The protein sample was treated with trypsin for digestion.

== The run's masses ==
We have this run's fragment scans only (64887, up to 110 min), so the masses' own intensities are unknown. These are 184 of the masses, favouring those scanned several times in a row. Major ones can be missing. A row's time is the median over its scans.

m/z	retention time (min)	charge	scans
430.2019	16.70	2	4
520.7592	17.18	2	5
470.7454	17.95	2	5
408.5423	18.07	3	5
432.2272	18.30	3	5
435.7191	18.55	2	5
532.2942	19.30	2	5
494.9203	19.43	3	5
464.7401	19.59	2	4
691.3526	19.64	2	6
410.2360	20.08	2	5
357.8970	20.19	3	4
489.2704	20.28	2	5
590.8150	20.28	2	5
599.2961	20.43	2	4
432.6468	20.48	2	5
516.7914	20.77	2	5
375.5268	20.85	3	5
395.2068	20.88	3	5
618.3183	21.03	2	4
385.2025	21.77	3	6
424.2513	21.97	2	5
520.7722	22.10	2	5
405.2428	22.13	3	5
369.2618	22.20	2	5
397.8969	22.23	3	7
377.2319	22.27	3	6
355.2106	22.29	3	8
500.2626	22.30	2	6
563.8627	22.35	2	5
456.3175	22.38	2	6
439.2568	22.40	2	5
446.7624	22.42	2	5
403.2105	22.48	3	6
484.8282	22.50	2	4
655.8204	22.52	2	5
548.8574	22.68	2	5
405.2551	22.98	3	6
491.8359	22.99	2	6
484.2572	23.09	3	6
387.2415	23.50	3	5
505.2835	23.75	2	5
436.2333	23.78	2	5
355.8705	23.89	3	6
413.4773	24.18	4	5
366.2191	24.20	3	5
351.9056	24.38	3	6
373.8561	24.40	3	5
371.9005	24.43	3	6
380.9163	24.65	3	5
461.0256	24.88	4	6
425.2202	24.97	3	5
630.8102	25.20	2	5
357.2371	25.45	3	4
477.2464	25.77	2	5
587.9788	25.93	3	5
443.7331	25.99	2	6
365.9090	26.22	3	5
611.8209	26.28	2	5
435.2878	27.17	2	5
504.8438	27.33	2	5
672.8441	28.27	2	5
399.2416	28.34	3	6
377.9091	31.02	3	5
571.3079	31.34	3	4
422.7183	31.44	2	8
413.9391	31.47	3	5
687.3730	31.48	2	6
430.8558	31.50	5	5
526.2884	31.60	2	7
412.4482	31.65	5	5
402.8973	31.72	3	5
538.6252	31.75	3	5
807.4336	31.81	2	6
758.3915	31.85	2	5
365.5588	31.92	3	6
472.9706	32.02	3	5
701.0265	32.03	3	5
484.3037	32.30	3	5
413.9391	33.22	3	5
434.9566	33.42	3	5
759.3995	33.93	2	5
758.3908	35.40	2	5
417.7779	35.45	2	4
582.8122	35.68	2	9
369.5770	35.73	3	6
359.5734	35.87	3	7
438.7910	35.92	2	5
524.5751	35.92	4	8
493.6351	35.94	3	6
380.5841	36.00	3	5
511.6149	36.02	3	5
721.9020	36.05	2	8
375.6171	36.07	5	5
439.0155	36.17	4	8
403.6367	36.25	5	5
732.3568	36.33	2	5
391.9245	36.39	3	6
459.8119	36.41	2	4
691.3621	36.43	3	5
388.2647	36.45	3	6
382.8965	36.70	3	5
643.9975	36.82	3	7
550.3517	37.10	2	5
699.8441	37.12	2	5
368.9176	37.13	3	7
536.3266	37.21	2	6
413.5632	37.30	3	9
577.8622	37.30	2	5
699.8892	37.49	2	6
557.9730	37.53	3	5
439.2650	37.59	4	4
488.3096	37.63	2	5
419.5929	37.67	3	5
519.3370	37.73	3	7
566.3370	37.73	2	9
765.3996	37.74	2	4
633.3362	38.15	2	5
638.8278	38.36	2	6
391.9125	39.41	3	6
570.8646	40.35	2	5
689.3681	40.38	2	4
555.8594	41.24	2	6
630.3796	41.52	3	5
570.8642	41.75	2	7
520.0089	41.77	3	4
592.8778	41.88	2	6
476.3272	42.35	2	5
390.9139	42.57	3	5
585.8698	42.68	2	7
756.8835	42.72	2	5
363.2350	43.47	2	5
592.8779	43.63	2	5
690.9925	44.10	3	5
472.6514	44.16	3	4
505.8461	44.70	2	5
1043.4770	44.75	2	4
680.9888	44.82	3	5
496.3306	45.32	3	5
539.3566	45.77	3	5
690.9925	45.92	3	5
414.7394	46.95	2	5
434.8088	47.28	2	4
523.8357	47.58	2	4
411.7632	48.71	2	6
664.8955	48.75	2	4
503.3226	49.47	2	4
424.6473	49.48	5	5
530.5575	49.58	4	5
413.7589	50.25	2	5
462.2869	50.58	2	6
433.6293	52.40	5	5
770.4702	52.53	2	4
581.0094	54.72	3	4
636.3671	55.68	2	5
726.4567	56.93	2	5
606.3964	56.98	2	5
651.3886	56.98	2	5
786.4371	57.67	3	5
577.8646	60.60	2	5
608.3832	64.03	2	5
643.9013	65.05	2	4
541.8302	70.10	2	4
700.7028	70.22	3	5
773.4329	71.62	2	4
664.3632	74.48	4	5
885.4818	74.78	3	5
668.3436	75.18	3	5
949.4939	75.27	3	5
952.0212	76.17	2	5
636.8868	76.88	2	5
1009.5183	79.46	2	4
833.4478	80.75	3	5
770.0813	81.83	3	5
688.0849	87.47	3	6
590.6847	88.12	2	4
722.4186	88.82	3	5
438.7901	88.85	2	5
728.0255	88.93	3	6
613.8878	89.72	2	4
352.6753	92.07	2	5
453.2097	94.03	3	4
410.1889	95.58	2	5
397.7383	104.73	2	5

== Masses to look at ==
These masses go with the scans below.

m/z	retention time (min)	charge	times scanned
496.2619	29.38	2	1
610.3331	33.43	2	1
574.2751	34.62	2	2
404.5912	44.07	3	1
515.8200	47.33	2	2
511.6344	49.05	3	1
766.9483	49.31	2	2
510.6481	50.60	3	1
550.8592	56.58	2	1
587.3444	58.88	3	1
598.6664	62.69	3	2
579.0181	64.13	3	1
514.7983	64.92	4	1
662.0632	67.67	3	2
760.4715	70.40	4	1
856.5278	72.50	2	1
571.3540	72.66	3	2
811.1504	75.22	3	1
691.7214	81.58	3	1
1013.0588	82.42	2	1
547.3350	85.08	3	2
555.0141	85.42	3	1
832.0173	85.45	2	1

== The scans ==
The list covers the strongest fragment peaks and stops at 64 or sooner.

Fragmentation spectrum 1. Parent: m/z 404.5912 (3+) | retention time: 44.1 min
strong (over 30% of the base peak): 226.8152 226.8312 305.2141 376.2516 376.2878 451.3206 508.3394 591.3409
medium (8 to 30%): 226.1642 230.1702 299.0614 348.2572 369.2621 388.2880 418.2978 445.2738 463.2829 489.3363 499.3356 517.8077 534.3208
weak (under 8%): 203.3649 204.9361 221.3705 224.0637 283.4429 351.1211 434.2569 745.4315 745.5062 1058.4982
Possible identities:
1) [TMTpro]-ASAGLGK[TMTpro] - near certain
Peak annotations:
mz,ion
226.16,y(1)++
305.21,whole tag
348.26,a(1)
376.25,b(1)
445.27,b(2)-H2O
451.32,y(1)
463.28,b(2)
508.34,y(2)
534.32,b(3)
591.34,b(4)

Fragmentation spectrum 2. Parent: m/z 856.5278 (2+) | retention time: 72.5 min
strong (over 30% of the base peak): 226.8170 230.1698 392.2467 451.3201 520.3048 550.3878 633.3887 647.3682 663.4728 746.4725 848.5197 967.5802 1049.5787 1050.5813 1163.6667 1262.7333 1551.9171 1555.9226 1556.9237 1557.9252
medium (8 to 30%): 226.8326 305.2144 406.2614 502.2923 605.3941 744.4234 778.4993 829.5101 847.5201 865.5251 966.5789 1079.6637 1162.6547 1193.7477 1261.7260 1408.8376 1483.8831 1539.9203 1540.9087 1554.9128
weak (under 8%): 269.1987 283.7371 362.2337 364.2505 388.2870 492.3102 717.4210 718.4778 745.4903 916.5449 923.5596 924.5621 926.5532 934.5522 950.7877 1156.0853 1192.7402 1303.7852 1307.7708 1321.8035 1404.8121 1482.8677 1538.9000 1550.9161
Possible identities:
1) [TMTpro]-SQLLTSDLVK[TMTpro] - near certain
Peak annotations:
mz,ion
305.21,whole tag
364.25,a(1)
392.25,b(1)
451.32,y(1)
492.31,a(2)
502.29,b(2)-H2O
520.30,b(2)
550.39,y(2)
605.39,a(3)
633.39,b(3)
663.47,y(3)
718.48,a(4)
746.47,b(4)
778.50,y(4)
829.51,b(5)-H2O
847.52,b(5)
865.53,y(5)
916.54,b(6)-H2O
934.55,b(6)
966.58,y(6)
1049.58,b(7)
1050.58,b(7) 13C
1079.66,y(7)
1162.65,b(8)
1192.74,y(8)
1261.73,b(9)
1303.79,y(9)-NH3

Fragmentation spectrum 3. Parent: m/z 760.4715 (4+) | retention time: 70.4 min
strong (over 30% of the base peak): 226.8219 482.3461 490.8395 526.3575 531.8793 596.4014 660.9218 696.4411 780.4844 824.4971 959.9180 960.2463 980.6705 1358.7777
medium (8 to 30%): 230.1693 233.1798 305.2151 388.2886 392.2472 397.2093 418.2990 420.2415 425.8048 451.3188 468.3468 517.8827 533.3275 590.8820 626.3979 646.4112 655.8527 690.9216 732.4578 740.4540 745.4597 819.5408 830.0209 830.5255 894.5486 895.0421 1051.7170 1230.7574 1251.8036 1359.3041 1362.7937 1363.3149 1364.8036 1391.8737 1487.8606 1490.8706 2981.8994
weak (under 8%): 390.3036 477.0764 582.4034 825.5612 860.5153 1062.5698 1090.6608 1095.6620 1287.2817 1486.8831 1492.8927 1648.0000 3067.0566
Possible identities:
1) [TMTpro]-LK[TMTpro]LVEEAPAVEAEAPK[TMTpro]K[TMTpro] - near certain
Peak annotations:
mz,ion
305.22,whole tag
390.30,a(1)
397.21,internal PAVE
418.30,b(1)
425.80,b(2)++
451.32,y(1)
482.35,b(3)++
490.84,y(3)++
526.36,y(4)++
531.88,b(4)++
590.88,y(5)++
596.40,b(5)++
626.40,y(6)++
660.92,b(6)++
690.92,y(7)++
696.44,b(7)++
740.45,y(8)++
780.48,b(9)++
824.50,y(10)++
830.02,b(10)++
830.53,b(10)++ 13C
894.55,b(11)++
980.67,y(3)
1051.72,y(4)
1251.80,y(6)
1391.87,b(7)
1648.00,y(10)

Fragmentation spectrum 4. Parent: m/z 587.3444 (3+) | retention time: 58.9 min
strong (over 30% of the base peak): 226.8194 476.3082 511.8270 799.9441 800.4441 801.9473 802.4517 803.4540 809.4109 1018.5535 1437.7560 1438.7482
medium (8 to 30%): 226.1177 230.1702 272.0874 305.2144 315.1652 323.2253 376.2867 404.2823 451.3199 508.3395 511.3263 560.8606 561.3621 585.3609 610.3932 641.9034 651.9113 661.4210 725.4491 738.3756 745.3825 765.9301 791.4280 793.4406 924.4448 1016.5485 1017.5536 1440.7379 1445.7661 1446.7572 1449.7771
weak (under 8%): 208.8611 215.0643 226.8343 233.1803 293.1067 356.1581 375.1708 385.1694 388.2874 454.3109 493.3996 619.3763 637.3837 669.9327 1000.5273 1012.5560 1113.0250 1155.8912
Possible identities:
1) [TMTpro]-VK[TMTpro]DAFLSSER - very likely
Peak annotations:
mz,ion
305.21,whole tag
376.29,a(1)
404.28,b(1)
476.31,b(3)++
511.83,b(4)++
585.36,b(5)++
641.90,b(6)++
738.38,y(6)
809.41,y(7)
924.44,y(8)

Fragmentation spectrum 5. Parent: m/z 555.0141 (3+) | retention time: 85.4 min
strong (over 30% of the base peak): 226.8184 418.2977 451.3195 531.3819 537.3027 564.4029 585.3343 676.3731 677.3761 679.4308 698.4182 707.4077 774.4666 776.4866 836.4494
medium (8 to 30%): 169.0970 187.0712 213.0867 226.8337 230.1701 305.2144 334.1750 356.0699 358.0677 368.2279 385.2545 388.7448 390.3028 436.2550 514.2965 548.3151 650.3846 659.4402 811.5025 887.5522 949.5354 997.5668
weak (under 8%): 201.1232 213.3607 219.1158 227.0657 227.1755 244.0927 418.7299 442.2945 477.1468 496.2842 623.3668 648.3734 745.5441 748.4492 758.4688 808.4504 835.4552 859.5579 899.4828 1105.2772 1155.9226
Possible identities:
1) [TMTpro]-LLQDLPDLK[TMTpro] - near certain
Peak annotations:
mz,ion
305.21,whole tag
388.74,y(4)++
390.30,a(1)
418.30,b(1)
451.32,y(1)
531.38,b(2)
564.40,y(2)
623.37,y(8)++
659.44,b(3)
679.43,y(3)
758.47,y(4)-H2O
774.47,b(4)
776.49,y(4)
859.56,a(5)
887.55,b(5)

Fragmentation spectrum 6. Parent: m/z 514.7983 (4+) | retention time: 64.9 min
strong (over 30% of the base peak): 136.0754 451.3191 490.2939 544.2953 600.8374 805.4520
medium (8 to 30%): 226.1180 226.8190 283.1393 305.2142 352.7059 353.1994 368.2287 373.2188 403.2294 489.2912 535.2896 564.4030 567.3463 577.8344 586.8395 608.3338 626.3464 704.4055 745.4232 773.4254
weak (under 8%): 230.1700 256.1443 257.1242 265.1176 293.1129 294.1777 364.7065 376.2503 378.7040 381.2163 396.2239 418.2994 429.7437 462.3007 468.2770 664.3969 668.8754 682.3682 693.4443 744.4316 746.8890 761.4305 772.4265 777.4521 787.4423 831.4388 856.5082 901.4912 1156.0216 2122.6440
Possible identities:
1) [TMTpro]-YVHTPQGIYELK[TMTpro] - near certain
Peak annotations:
mz,ion
136.08,imm Y
226.12,internal PQ
265.12,internal YE-CO
283.14,internal PQG
293.11,internal YE
305.21,whole tag
352.71,b(3)++
396.22,internal PQGI
403.23,b(4)++
451.32,y(1)
468.28,b(1)
535.29,b(7)-H2O++
544.30,b(7)++
564.40,y(2)
567.35,b(2)
577.83,y(7)++
600.84,b(8)++
682.37,b(9)++
693.44,y(3)
704.41,b(3)
745.42,y(10)++
746.89,b(10)++
777.45,a(4)
787.44,b(4)-H2O
805.45,b(4)
856.51,y(4)

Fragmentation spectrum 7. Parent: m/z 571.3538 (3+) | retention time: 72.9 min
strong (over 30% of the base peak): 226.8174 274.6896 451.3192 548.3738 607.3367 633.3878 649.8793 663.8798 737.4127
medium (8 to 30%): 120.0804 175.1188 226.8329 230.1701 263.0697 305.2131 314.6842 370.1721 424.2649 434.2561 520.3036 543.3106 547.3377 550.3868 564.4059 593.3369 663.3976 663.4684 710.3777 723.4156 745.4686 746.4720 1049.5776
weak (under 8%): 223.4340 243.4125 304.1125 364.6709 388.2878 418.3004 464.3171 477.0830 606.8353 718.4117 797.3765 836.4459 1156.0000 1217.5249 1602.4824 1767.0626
Same neutral mass as scan 2, at another charge and at about the same time. Shared peaks include that scan's b(2), b(3), b(4), b(7), y(1), y(2) and y(3).
Possible identities:
1) [TMTpro]-SQLLTSDLVK[TMTpro] - near certain
Peak annotations:
mz,ion
304.11,internal TSD
305.21,whole tag
424.26,y(5)-H2O++
451.32,y(1)
520.30,b(2)
550.39,y(2)
633.39,b(3)
663.47,y(3)
746.47,b(4)
1049.58,b(7)

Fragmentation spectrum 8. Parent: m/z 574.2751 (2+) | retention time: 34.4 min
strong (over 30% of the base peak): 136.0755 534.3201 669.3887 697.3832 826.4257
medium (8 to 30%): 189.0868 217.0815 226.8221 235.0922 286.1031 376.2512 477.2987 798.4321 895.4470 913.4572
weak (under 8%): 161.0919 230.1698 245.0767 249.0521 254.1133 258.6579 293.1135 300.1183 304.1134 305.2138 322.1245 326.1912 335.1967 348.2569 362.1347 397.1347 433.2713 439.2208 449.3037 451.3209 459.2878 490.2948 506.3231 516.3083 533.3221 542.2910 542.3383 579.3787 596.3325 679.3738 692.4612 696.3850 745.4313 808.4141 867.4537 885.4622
Possible identities:
1) [TMTpro]-ATGYESTD - near certain
Peak annotations:
mz,ion
136.08,imm Y
161.09,internal ST-CO
189.09,internal ST
217.08,y(2)-H2O
235.09,y(2)
293.11,internal YE
304.11,y(3)-H2O
305.21,whole tag
322.12,y(3)
348.26,a(1)
376.25,b(1)
449.30,a(2)
459.29,b(2)-H2O
477.30,b(2)
506.32,a(3)
516.31,b(3)-H2O
534.32,b(3)
669.39,a(4)
679.37,b(4)-H2O
697.38,b(4)
798.43,a(5)
808.41,b(5)-H2O
826.43,b(5)
885.46,a(6)
895.45,b(6)-H2O
913.46,b(6)

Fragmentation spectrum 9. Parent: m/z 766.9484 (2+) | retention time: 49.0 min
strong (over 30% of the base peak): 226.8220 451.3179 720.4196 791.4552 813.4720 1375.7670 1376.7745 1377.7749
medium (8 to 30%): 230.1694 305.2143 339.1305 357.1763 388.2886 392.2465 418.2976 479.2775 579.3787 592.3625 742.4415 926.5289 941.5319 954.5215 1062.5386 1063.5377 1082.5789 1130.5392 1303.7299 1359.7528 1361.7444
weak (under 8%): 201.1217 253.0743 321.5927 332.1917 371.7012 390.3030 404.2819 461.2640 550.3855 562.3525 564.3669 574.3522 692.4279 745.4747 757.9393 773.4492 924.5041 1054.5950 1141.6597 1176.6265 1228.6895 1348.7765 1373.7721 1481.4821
Possible identities:
1) [TMTpro]-SSLQAYQK[TMTpro] - near certain
Peak annotations:
mz,ion
305.21,whole tag
392.25,b(1)
451.32,y(1)
461.26,b(2)-H2O
479.28,b(2)
562.35,y(2)-NH3
564.37,a(3)
574.35,b(3)-H2O
579.38,y(2)
592.36,b(3)
692.43,a(4)
720.42,b(4)
742.44,y(3)
757.94,parent-H2O++
773.45,b(5)-H2O
791.46,b(5)
813.47,y(4)
924.50,y(5)-NH3
926.53,a(6)
941.53,y(5)
954.52,b(6)
1082.58,b(7)
1141.66,y(7)

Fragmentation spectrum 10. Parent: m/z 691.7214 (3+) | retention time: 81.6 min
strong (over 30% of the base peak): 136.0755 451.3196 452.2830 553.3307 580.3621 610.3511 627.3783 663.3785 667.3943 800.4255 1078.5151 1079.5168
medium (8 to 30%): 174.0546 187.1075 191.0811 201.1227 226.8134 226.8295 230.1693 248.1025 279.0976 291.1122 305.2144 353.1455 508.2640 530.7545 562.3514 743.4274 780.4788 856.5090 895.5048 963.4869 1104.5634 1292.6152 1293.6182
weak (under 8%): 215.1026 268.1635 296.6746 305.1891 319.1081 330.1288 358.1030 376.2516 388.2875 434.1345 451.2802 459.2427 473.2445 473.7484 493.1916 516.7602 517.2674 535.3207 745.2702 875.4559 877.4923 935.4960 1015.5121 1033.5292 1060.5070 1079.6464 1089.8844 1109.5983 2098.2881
Possible identities:
1) [TMTpro]-AWTPDASAILYEK[TMTpro] - very likely
2) [TMTpro]-AWTPDASALLYEK[TMTpro] - long shot
The sequence fits with Ile and with Leu.
Peak annotations for the first candidate:
mz,ion
136.08,imm Y
305.21,whole tag
376.25,b(1)
451.32,y(1)
562.35,y(2)-H2O
580.36,y(2)
663.38,b(3)
743.43,y(3)
856.51,y(4)
875.46,b(5)
1015.51,b(7)-H2O
1033.53,b(7)
1104.56,b(8)

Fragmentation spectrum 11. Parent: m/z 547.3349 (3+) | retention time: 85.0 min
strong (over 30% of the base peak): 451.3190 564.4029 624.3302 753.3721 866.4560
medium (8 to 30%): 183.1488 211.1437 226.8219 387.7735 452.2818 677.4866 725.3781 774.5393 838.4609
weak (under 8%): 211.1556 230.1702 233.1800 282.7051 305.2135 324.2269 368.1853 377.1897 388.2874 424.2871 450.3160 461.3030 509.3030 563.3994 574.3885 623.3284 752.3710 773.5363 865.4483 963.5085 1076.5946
Possible identities:
1) [TMTpro]-FGDELPILK[TMTpro] - near certain
Peak annotations:
mz,ion
183.15,internal LP-CO
211.14,internal LP
282.71,y(2)++
305.21,whole tag
324.23,internal LPI
387.77,y(4)++
424.29,a(1)
451.32,y(1)
452.28,b(1)
509.30,b(2)
564.40,y(2)
624.33,b(3)
677.49,y(3)
725.38,a(4)
753.37,b(4)
774.54,y(4)
838.46,a(5)
866.46,b(5)
963.51,b(6)
1076.59,b(7)

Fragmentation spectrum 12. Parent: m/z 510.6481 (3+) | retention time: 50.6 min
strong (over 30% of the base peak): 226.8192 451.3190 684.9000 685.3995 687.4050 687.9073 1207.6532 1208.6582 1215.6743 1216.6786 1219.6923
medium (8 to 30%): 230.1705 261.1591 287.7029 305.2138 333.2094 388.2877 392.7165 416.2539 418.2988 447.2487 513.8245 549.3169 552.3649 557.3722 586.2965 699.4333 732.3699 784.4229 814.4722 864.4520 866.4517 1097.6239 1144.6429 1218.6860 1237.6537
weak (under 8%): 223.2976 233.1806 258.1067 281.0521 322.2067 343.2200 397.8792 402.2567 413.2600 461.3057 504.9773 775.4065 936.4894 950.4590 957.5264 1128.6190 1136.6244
Possible identities:
1) [TMTpro]-LRQEFTK[TMTpro] - very likely
Peak annotations:
mz,ion
287.70,b(2)++
305.21,whole tag
343.22,b(3)-NH3++
416.25,b(4)++
418.30,b(1)
451.32,y(1)
504.98,parent-NH3+++
552.36,y(2)
557.37,b(2)-NH3
699.43,y(3)
814.47,b(4)-NH3

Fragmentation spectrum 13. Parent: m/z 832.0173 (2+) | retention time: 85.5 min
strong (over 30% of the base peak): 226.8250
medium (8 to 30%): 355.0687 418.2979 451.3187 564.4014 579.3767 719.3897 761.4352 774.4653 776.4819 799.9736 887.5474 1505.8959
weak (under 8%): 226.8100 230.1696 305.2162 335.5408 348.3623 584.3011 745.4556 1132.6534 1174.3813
The same neutral mass as scan 5, in a different charge state and at about the same time. The peaks in common include that scan's b(1), b(4), b(5), y(1), y(2) and y(4).
Possible identities:
1) [TMTpro]-LLQDLPDLK[TMTpro] - near certain
Peak annotations:
mz,ion
305.22,whole tag
418.30,b(1)
451.32,y(1)
564.40,y(2)
774.47,b(4)
776.48,y(4)
887.55,b(5)
1132.65,y(7)

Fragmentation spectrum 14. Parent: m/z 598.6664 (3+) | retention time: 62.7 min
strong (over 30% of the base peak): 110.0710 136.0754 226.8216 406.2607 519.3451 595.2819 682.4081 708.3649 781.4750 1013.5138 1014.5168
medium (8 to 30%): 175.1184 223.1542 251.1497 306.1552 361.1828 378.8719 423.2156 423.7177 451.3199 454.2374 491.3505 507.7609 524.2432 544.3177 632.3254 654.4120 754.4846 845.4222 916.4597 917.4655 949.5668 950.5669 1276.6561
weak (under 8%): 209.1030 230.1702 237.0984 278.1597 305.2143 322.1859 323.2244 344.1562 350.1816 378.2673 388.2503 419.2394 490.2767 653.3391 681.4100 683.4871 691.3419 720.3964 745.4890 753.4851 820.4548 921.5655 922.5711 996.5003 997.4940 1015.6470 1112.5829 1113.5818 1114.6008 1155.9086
Possible identities:
1) [TMTpro]-TIYVPAHLAYGER - near certain
Peak annotations:
mz,ion
110.07,imm H
136.08,imm Y
175.12,y(1)
209.10,internal AH
223.15,internal HL-CO
251.15,internal HL
305.21,whole tag
306.16,internal PAH
322.19,internal AHL
344.16,y(3)-NH3
361.18,y(3)
378.27,a(1)
406.26,b(1)
419.24,internal PAHL
423.22,y(7)++
490.28,internal PAHLA
491.35,a(2)
519.35,b(2)
524.24,y(4)
595.28,y(5)
653.34,internal PAHLAY
654.41,a(3)
682.41,b(3)
691.34,y(6)-NH3
708.36,y(6)
753.49,a(4)
781.48,b(4)
845.42,y(7)
916.46,y(8)
921.57,a(6)
949.57,b(6)
1013.51,y(9)
1112.58,y(10)

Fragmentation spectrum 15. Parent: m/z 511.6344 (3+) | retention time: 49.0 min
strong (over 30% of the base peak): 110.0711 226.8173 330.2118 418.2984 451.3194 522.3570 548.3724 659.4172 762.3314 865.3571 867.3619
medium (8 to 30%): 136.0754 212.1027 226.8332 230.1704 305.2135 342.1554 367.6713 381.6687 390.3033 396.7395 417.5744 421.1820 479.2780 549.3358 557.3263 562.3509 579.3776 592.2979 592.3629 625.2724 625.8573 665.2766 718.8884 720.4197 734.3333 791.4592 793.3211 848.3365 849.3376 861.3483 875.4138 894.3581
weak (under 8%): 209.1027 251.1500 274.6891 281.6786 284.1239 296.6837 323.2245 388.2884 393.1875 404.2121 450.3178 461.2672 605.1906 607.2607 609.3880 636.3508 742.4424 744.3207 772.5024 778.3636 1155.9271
The same neutral mass as scan 9, at another charge and at about the same time. Shared peaks include scan 9's b(2), b(3), b(4), b(5), y(1), y(2) and y(3).
Possible identities:
1) [TMTpro]-SSLQAYQK[TMTpro] - near certain
Peak annotations:
mz,ion
136.08,imm Y
281.68,y(2)-NH3++
305.21,whole tag
451.32,y(1)
461.27,b(2)-H2O
479.28,b(2)
562.35,y(2)-NH3
579.38,y(2)
592.36,b(3)
720.42,b(4)
742.44,y(3)
791.46,b(5)

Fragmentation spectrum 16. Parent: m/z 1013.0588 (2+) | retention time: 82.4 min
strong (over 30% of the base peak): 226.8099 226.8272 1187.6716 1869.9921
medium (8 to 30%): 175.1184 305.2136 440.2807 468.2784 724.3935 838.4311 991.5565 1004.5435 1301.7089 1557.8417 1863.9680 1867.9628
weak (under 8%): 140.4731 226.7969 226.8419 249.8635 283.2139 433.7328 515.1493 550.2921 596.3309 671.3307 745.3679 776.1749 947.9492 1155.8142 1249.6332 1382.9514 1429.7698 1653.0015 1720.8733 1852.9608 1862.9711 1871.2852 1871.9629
Possible identities:
1) [TMTpro]-YQQNPVTGGLIFIDR - near certain
Peak annotations:
mz,ion
175.12,y(1)
305.21,whole tag
440.28,a(1)
468.28,b(1)
550.29,y(4)
596.33,b(2)
724.39,b(3)
838.43,b(4)
991.56,y(9)
1004.54,parent-NH3++
1187.67,y(11)
1249.63,b(9)
1301.71,y(12)
1429.77,y(13)
1557.84,y(14)

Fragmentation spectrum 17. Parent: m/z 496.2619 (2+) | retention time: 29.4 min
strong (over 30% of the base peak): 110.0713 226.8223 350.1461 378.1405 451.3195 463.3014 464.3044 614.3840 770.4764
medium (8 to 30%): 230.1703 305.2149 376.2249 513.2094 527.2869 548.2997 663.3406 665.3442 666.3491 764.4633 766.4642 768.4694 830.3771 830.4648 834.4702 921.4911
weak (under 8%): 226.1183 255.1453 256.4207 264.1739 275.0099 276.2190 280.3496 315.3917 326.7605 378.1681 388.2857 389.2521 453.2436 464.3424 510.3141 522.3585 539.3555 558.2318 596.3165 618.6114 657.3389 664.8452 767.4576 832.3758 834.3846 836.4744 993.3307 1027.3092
Possible identities: unidentified

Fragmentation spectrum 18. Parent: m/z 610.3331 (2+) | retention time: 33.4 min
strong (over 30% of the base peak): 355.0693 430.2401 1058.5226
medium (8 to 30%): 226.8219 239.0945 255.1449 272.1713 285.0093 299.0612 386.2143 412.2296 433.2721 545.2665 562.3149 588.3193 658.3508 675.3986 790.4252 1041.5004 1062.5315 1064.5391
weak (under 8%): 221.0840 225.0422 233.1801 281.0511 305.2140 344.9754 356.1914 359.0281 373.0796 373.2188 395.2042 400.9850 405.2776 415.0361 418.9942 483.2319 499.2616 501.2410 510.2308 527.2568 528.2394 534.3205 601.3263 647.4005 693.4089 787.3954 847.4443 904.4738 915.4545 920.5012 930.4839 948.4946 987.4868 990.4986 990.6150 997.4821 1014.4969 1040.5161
Possible identities:
1) [TMTpro]-IEQDGTPR - near certain
Peak annotations:
mz,ion
255.14,y(2)-NH3
272.17,y(2)
305.21,whole tag
356.19,y(3)-NH3
373.22,y(3)
412.23,y(4)-H2O
430.24,y(4)
527.26,y(5)-H2O
528.24,y(5)-NH3
545.27,y(5)
601.33,parent-H2O++
647.40,a(3)
675.40,b(3)
790.43,b(4)
847.44,b(5)
920.50,a(6)
930.48,b(6)-H2O
948.49,b(6)

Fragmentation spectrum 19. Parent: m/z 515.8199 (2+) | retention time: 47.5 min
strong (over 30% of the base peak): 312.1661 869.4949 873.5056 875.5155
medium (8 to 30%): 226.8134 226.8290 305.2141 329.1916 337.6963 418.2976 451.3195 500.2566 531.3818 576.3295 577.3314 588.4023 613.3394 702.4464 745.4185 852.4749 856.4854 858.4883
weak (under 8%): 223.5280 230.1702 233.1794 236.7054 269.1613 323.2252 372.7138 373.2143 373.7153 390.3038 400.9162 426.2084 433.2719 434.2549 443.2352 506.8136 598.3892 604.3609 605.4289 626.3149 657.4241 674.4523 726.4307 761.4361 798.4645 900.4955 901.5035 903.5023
Possible identities:
1) [TMTpro]-LIGNPGR - very likely
Peak annotations:
mz,ion
305.21,whole tag
312.17,y(3)-NH3
329.19,y(3)
390.30,a(1)
418.30,b(1)
426.21,y(4)-NH3
443.24,y(4)
500.26,y(5)
506.81,parent-H2O++
531.38,b(2)
588.40,b(3)
613.34,y(6)
674.45,a(4)
702.45,b(4)

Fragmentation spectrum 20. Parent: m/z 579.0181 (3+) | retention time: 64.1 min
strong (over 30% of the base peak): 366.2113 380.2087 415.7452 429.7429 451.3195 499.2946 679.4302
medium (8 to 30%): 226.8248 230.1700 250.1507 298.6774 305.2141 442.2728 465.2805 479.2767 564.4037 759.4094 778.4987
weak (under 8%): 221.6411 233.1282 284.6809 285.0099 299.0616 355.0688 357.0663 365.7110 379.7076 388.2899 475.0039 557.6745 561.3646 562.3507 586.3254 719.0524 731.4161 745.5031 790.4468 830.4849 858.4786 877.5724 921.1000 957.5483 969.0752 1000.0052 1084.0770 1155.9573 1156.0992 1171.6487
Possible identities:
1) [TMTpro]-HGPYVVVDIK[TMTpro] - near certain
Peak annotations:
mz,ion
221.64,b(1)++
250.15,b(2)++
298.68,b(3)++
305.21,whole tag
380.21,b(4)++
429.74,b(5)++
442.27,b(1)
451.32,y(1)
479.28,b(6)++
499.29,b(2)
564.40,y(2)
586.33,b(8)++
679.43,y(3)
731.42,a(4)
759.41,b(4)
778.50,y(4)
830.48,a(5)
858.48,b(5)
877.57,y(5)
957.55,b(6)
1171.65,b(8)

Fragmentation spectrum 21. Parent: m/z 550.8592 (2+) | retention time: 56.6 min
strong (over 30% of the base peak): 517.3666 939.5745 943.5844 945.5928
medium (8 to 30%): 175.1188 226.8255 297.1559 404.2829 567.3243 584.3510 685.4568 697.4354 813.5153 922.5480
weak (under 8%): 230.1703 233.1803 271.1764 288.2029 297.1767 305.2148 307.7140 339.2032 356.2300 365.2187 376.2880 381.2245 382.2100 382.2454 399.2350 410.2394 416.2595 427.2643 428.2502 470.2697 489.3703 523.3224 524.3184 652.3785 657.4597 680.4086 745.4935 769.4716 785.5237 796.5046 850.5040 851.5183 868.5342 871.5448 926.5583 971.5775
Possible identities:
1) [TMTpro]-VIPAQIR - near certain
Peak annotations:
mz,ion
175.12,y(1)
271.18,y(2)-NH3
288.20,y(2)
297.16,internal PAQ
305.21,whole tag
376.29,a(1)
399.24,y(3)-NH3
404.28,b(1)
410.24,internal IPAQ
416.26,y(3)
470.27,y(4)-NH3
489.37,a(2)
517.37,b(2)
567.32,y(5)-NH3
584.35,y(5)
657.46,a(4)
680.41,y(6)-NH3
685.46,b(4)
697.44,y(6)
785.52,a(5)
813.52,b(5)

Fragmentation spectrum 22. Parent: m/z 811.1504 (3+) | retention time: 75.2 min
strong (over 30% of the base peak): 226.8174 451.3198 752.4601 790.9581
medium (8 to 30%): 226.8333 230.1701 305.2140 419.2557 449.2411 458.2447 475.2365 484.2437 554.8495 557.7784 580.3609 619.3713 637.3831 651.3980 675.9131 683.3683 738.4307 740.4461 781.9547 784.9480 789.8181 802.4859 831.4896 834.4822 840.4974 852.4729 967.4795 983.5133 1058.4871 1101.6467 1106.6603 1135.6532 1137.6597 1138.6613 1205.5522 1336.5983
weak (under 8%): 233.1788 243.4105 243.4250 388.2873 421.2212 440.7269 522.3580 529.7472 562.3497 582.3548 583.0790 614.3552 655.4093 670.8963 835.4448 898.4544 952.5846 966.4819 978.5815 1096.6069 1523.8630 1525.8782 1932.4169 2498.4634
Possible identities:
1) [TMTpro]-NSGLK[TMTpro]ELETVPGFK[TMTpro] - near certain
Peak annotations:
mz,ion
305.21,whole tag
419.26,b(1)
451.32,y(1)
554.85,b(5)++
619.37,b(6)++
655.41,y(3)
675.91,b(7)++
752.46,y(4)
781.95,b(9)-H2O++
790.96,b(9)++
831.49,b(10)-H2O++
840.50,b(10)++
952.58,y(6)

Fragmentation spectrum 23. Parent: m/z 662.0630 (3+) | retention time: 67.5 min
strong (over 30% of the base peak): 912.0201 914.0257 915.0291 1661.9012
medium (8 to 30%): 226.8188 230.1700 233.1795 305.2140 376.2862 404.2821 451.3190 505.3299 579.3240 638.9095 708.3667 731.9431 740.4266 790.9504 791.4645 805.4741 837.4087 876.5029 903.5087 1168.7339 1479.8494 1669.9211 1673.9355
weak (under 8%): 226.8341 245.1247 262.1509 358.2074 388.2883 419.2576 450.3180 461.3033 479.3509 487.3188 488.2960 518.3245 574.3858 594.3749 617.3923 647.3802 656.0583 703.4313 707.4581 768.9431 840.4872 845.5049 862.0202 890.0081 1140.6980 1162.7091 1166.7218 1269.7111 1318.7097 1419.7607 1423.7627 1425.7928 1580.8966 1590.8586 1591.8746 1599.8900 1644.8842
Possible identities:
1) [TMTpro]-VTPLK[TMTpro]EEGFLSR - near certain
Peak annotations:
mz,ion
245.12,y(2)-NH3
262.15,y(2)
305.21,whole tag
358.21,y(3)-NH3
376.29,a(1)
404.28,b(1)
487.32,b(2)-H2O
505.33,b(2)
574.39,b(5)++
579.32,y(5)
638.91,b(6)++
656.06,parent-H2O+++
703.43,b(7)++
708.37,y(6)
731.94,b(8)++
740.43,y(10)++
790.95,y(11)++
805.47,b(9)++
837.41,y(7)
862.02,b(10)++
1269.71,y(8)
1479.85,y(10)
1580.90,y(11)

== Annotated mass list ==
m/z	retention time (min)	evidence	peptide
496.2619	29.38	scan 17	no label
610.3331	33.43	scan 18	[TMTpro]-IEQDGTPR
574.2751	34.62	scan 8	[TMTpro]-ATGYESTD
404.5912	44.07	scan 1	[TMTpro]-ASAGLGK[TMTpro]
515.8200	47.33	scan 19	[TMTpro]-LIGNPGR
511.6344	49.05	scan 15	[TMTpro]-SSLQAYQK[TMTpro]
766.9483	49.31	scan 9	[TMTpro]-SSLQAYQK[TMTpro]
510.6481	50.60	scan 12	[TMTpro]-LRQEFTK[TMTpro]
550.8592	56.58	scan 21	[TMTpro]-VIPAQIR
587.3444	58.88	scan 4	[TMTpro]-VK[TMTpro]DAFLSSER
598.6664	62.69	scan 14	[TMTpro]-TIYVPAHLAYGER
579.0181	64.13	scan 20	[TMTpro]-HGPYVVVDIK[TMTpro]
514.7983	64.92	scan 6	[TMTpro]-YVHTPQGIYELK[TMTpro]
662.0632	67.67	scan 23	[TMTpro]-VTPLK[TMTpro]EEGFLSR
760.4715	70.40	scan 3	[TMTpro]-LK[TMTpro]LVEEAPAVEAEAPK[TMTpro]K[TMTpro]
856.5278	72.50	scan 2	[TMTpro]-SQLLTSDLVK[TMTpro]
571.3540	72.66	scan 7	[TMTpro]-SQLLTSDLVK[TMTpro]
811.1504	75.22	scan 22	[TMTpro]-NSGLK[TMTpro]ELETVPGFK[TMTpro]
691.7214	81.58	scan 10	[TMTpro]-AWTPDASAILYEK[TMTpro]
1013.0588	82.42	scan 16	[TMTpro]-YQQNPVTGGLIFIDR
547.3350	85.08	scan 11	[TMTpro]-FGDELPILK[TMTpro]
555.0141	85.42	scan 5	[TMTpro]-LLQDLPDLK[TMTpro]
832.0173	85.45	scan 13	[TMTpro]-LLQDLPDLK[TMTpro]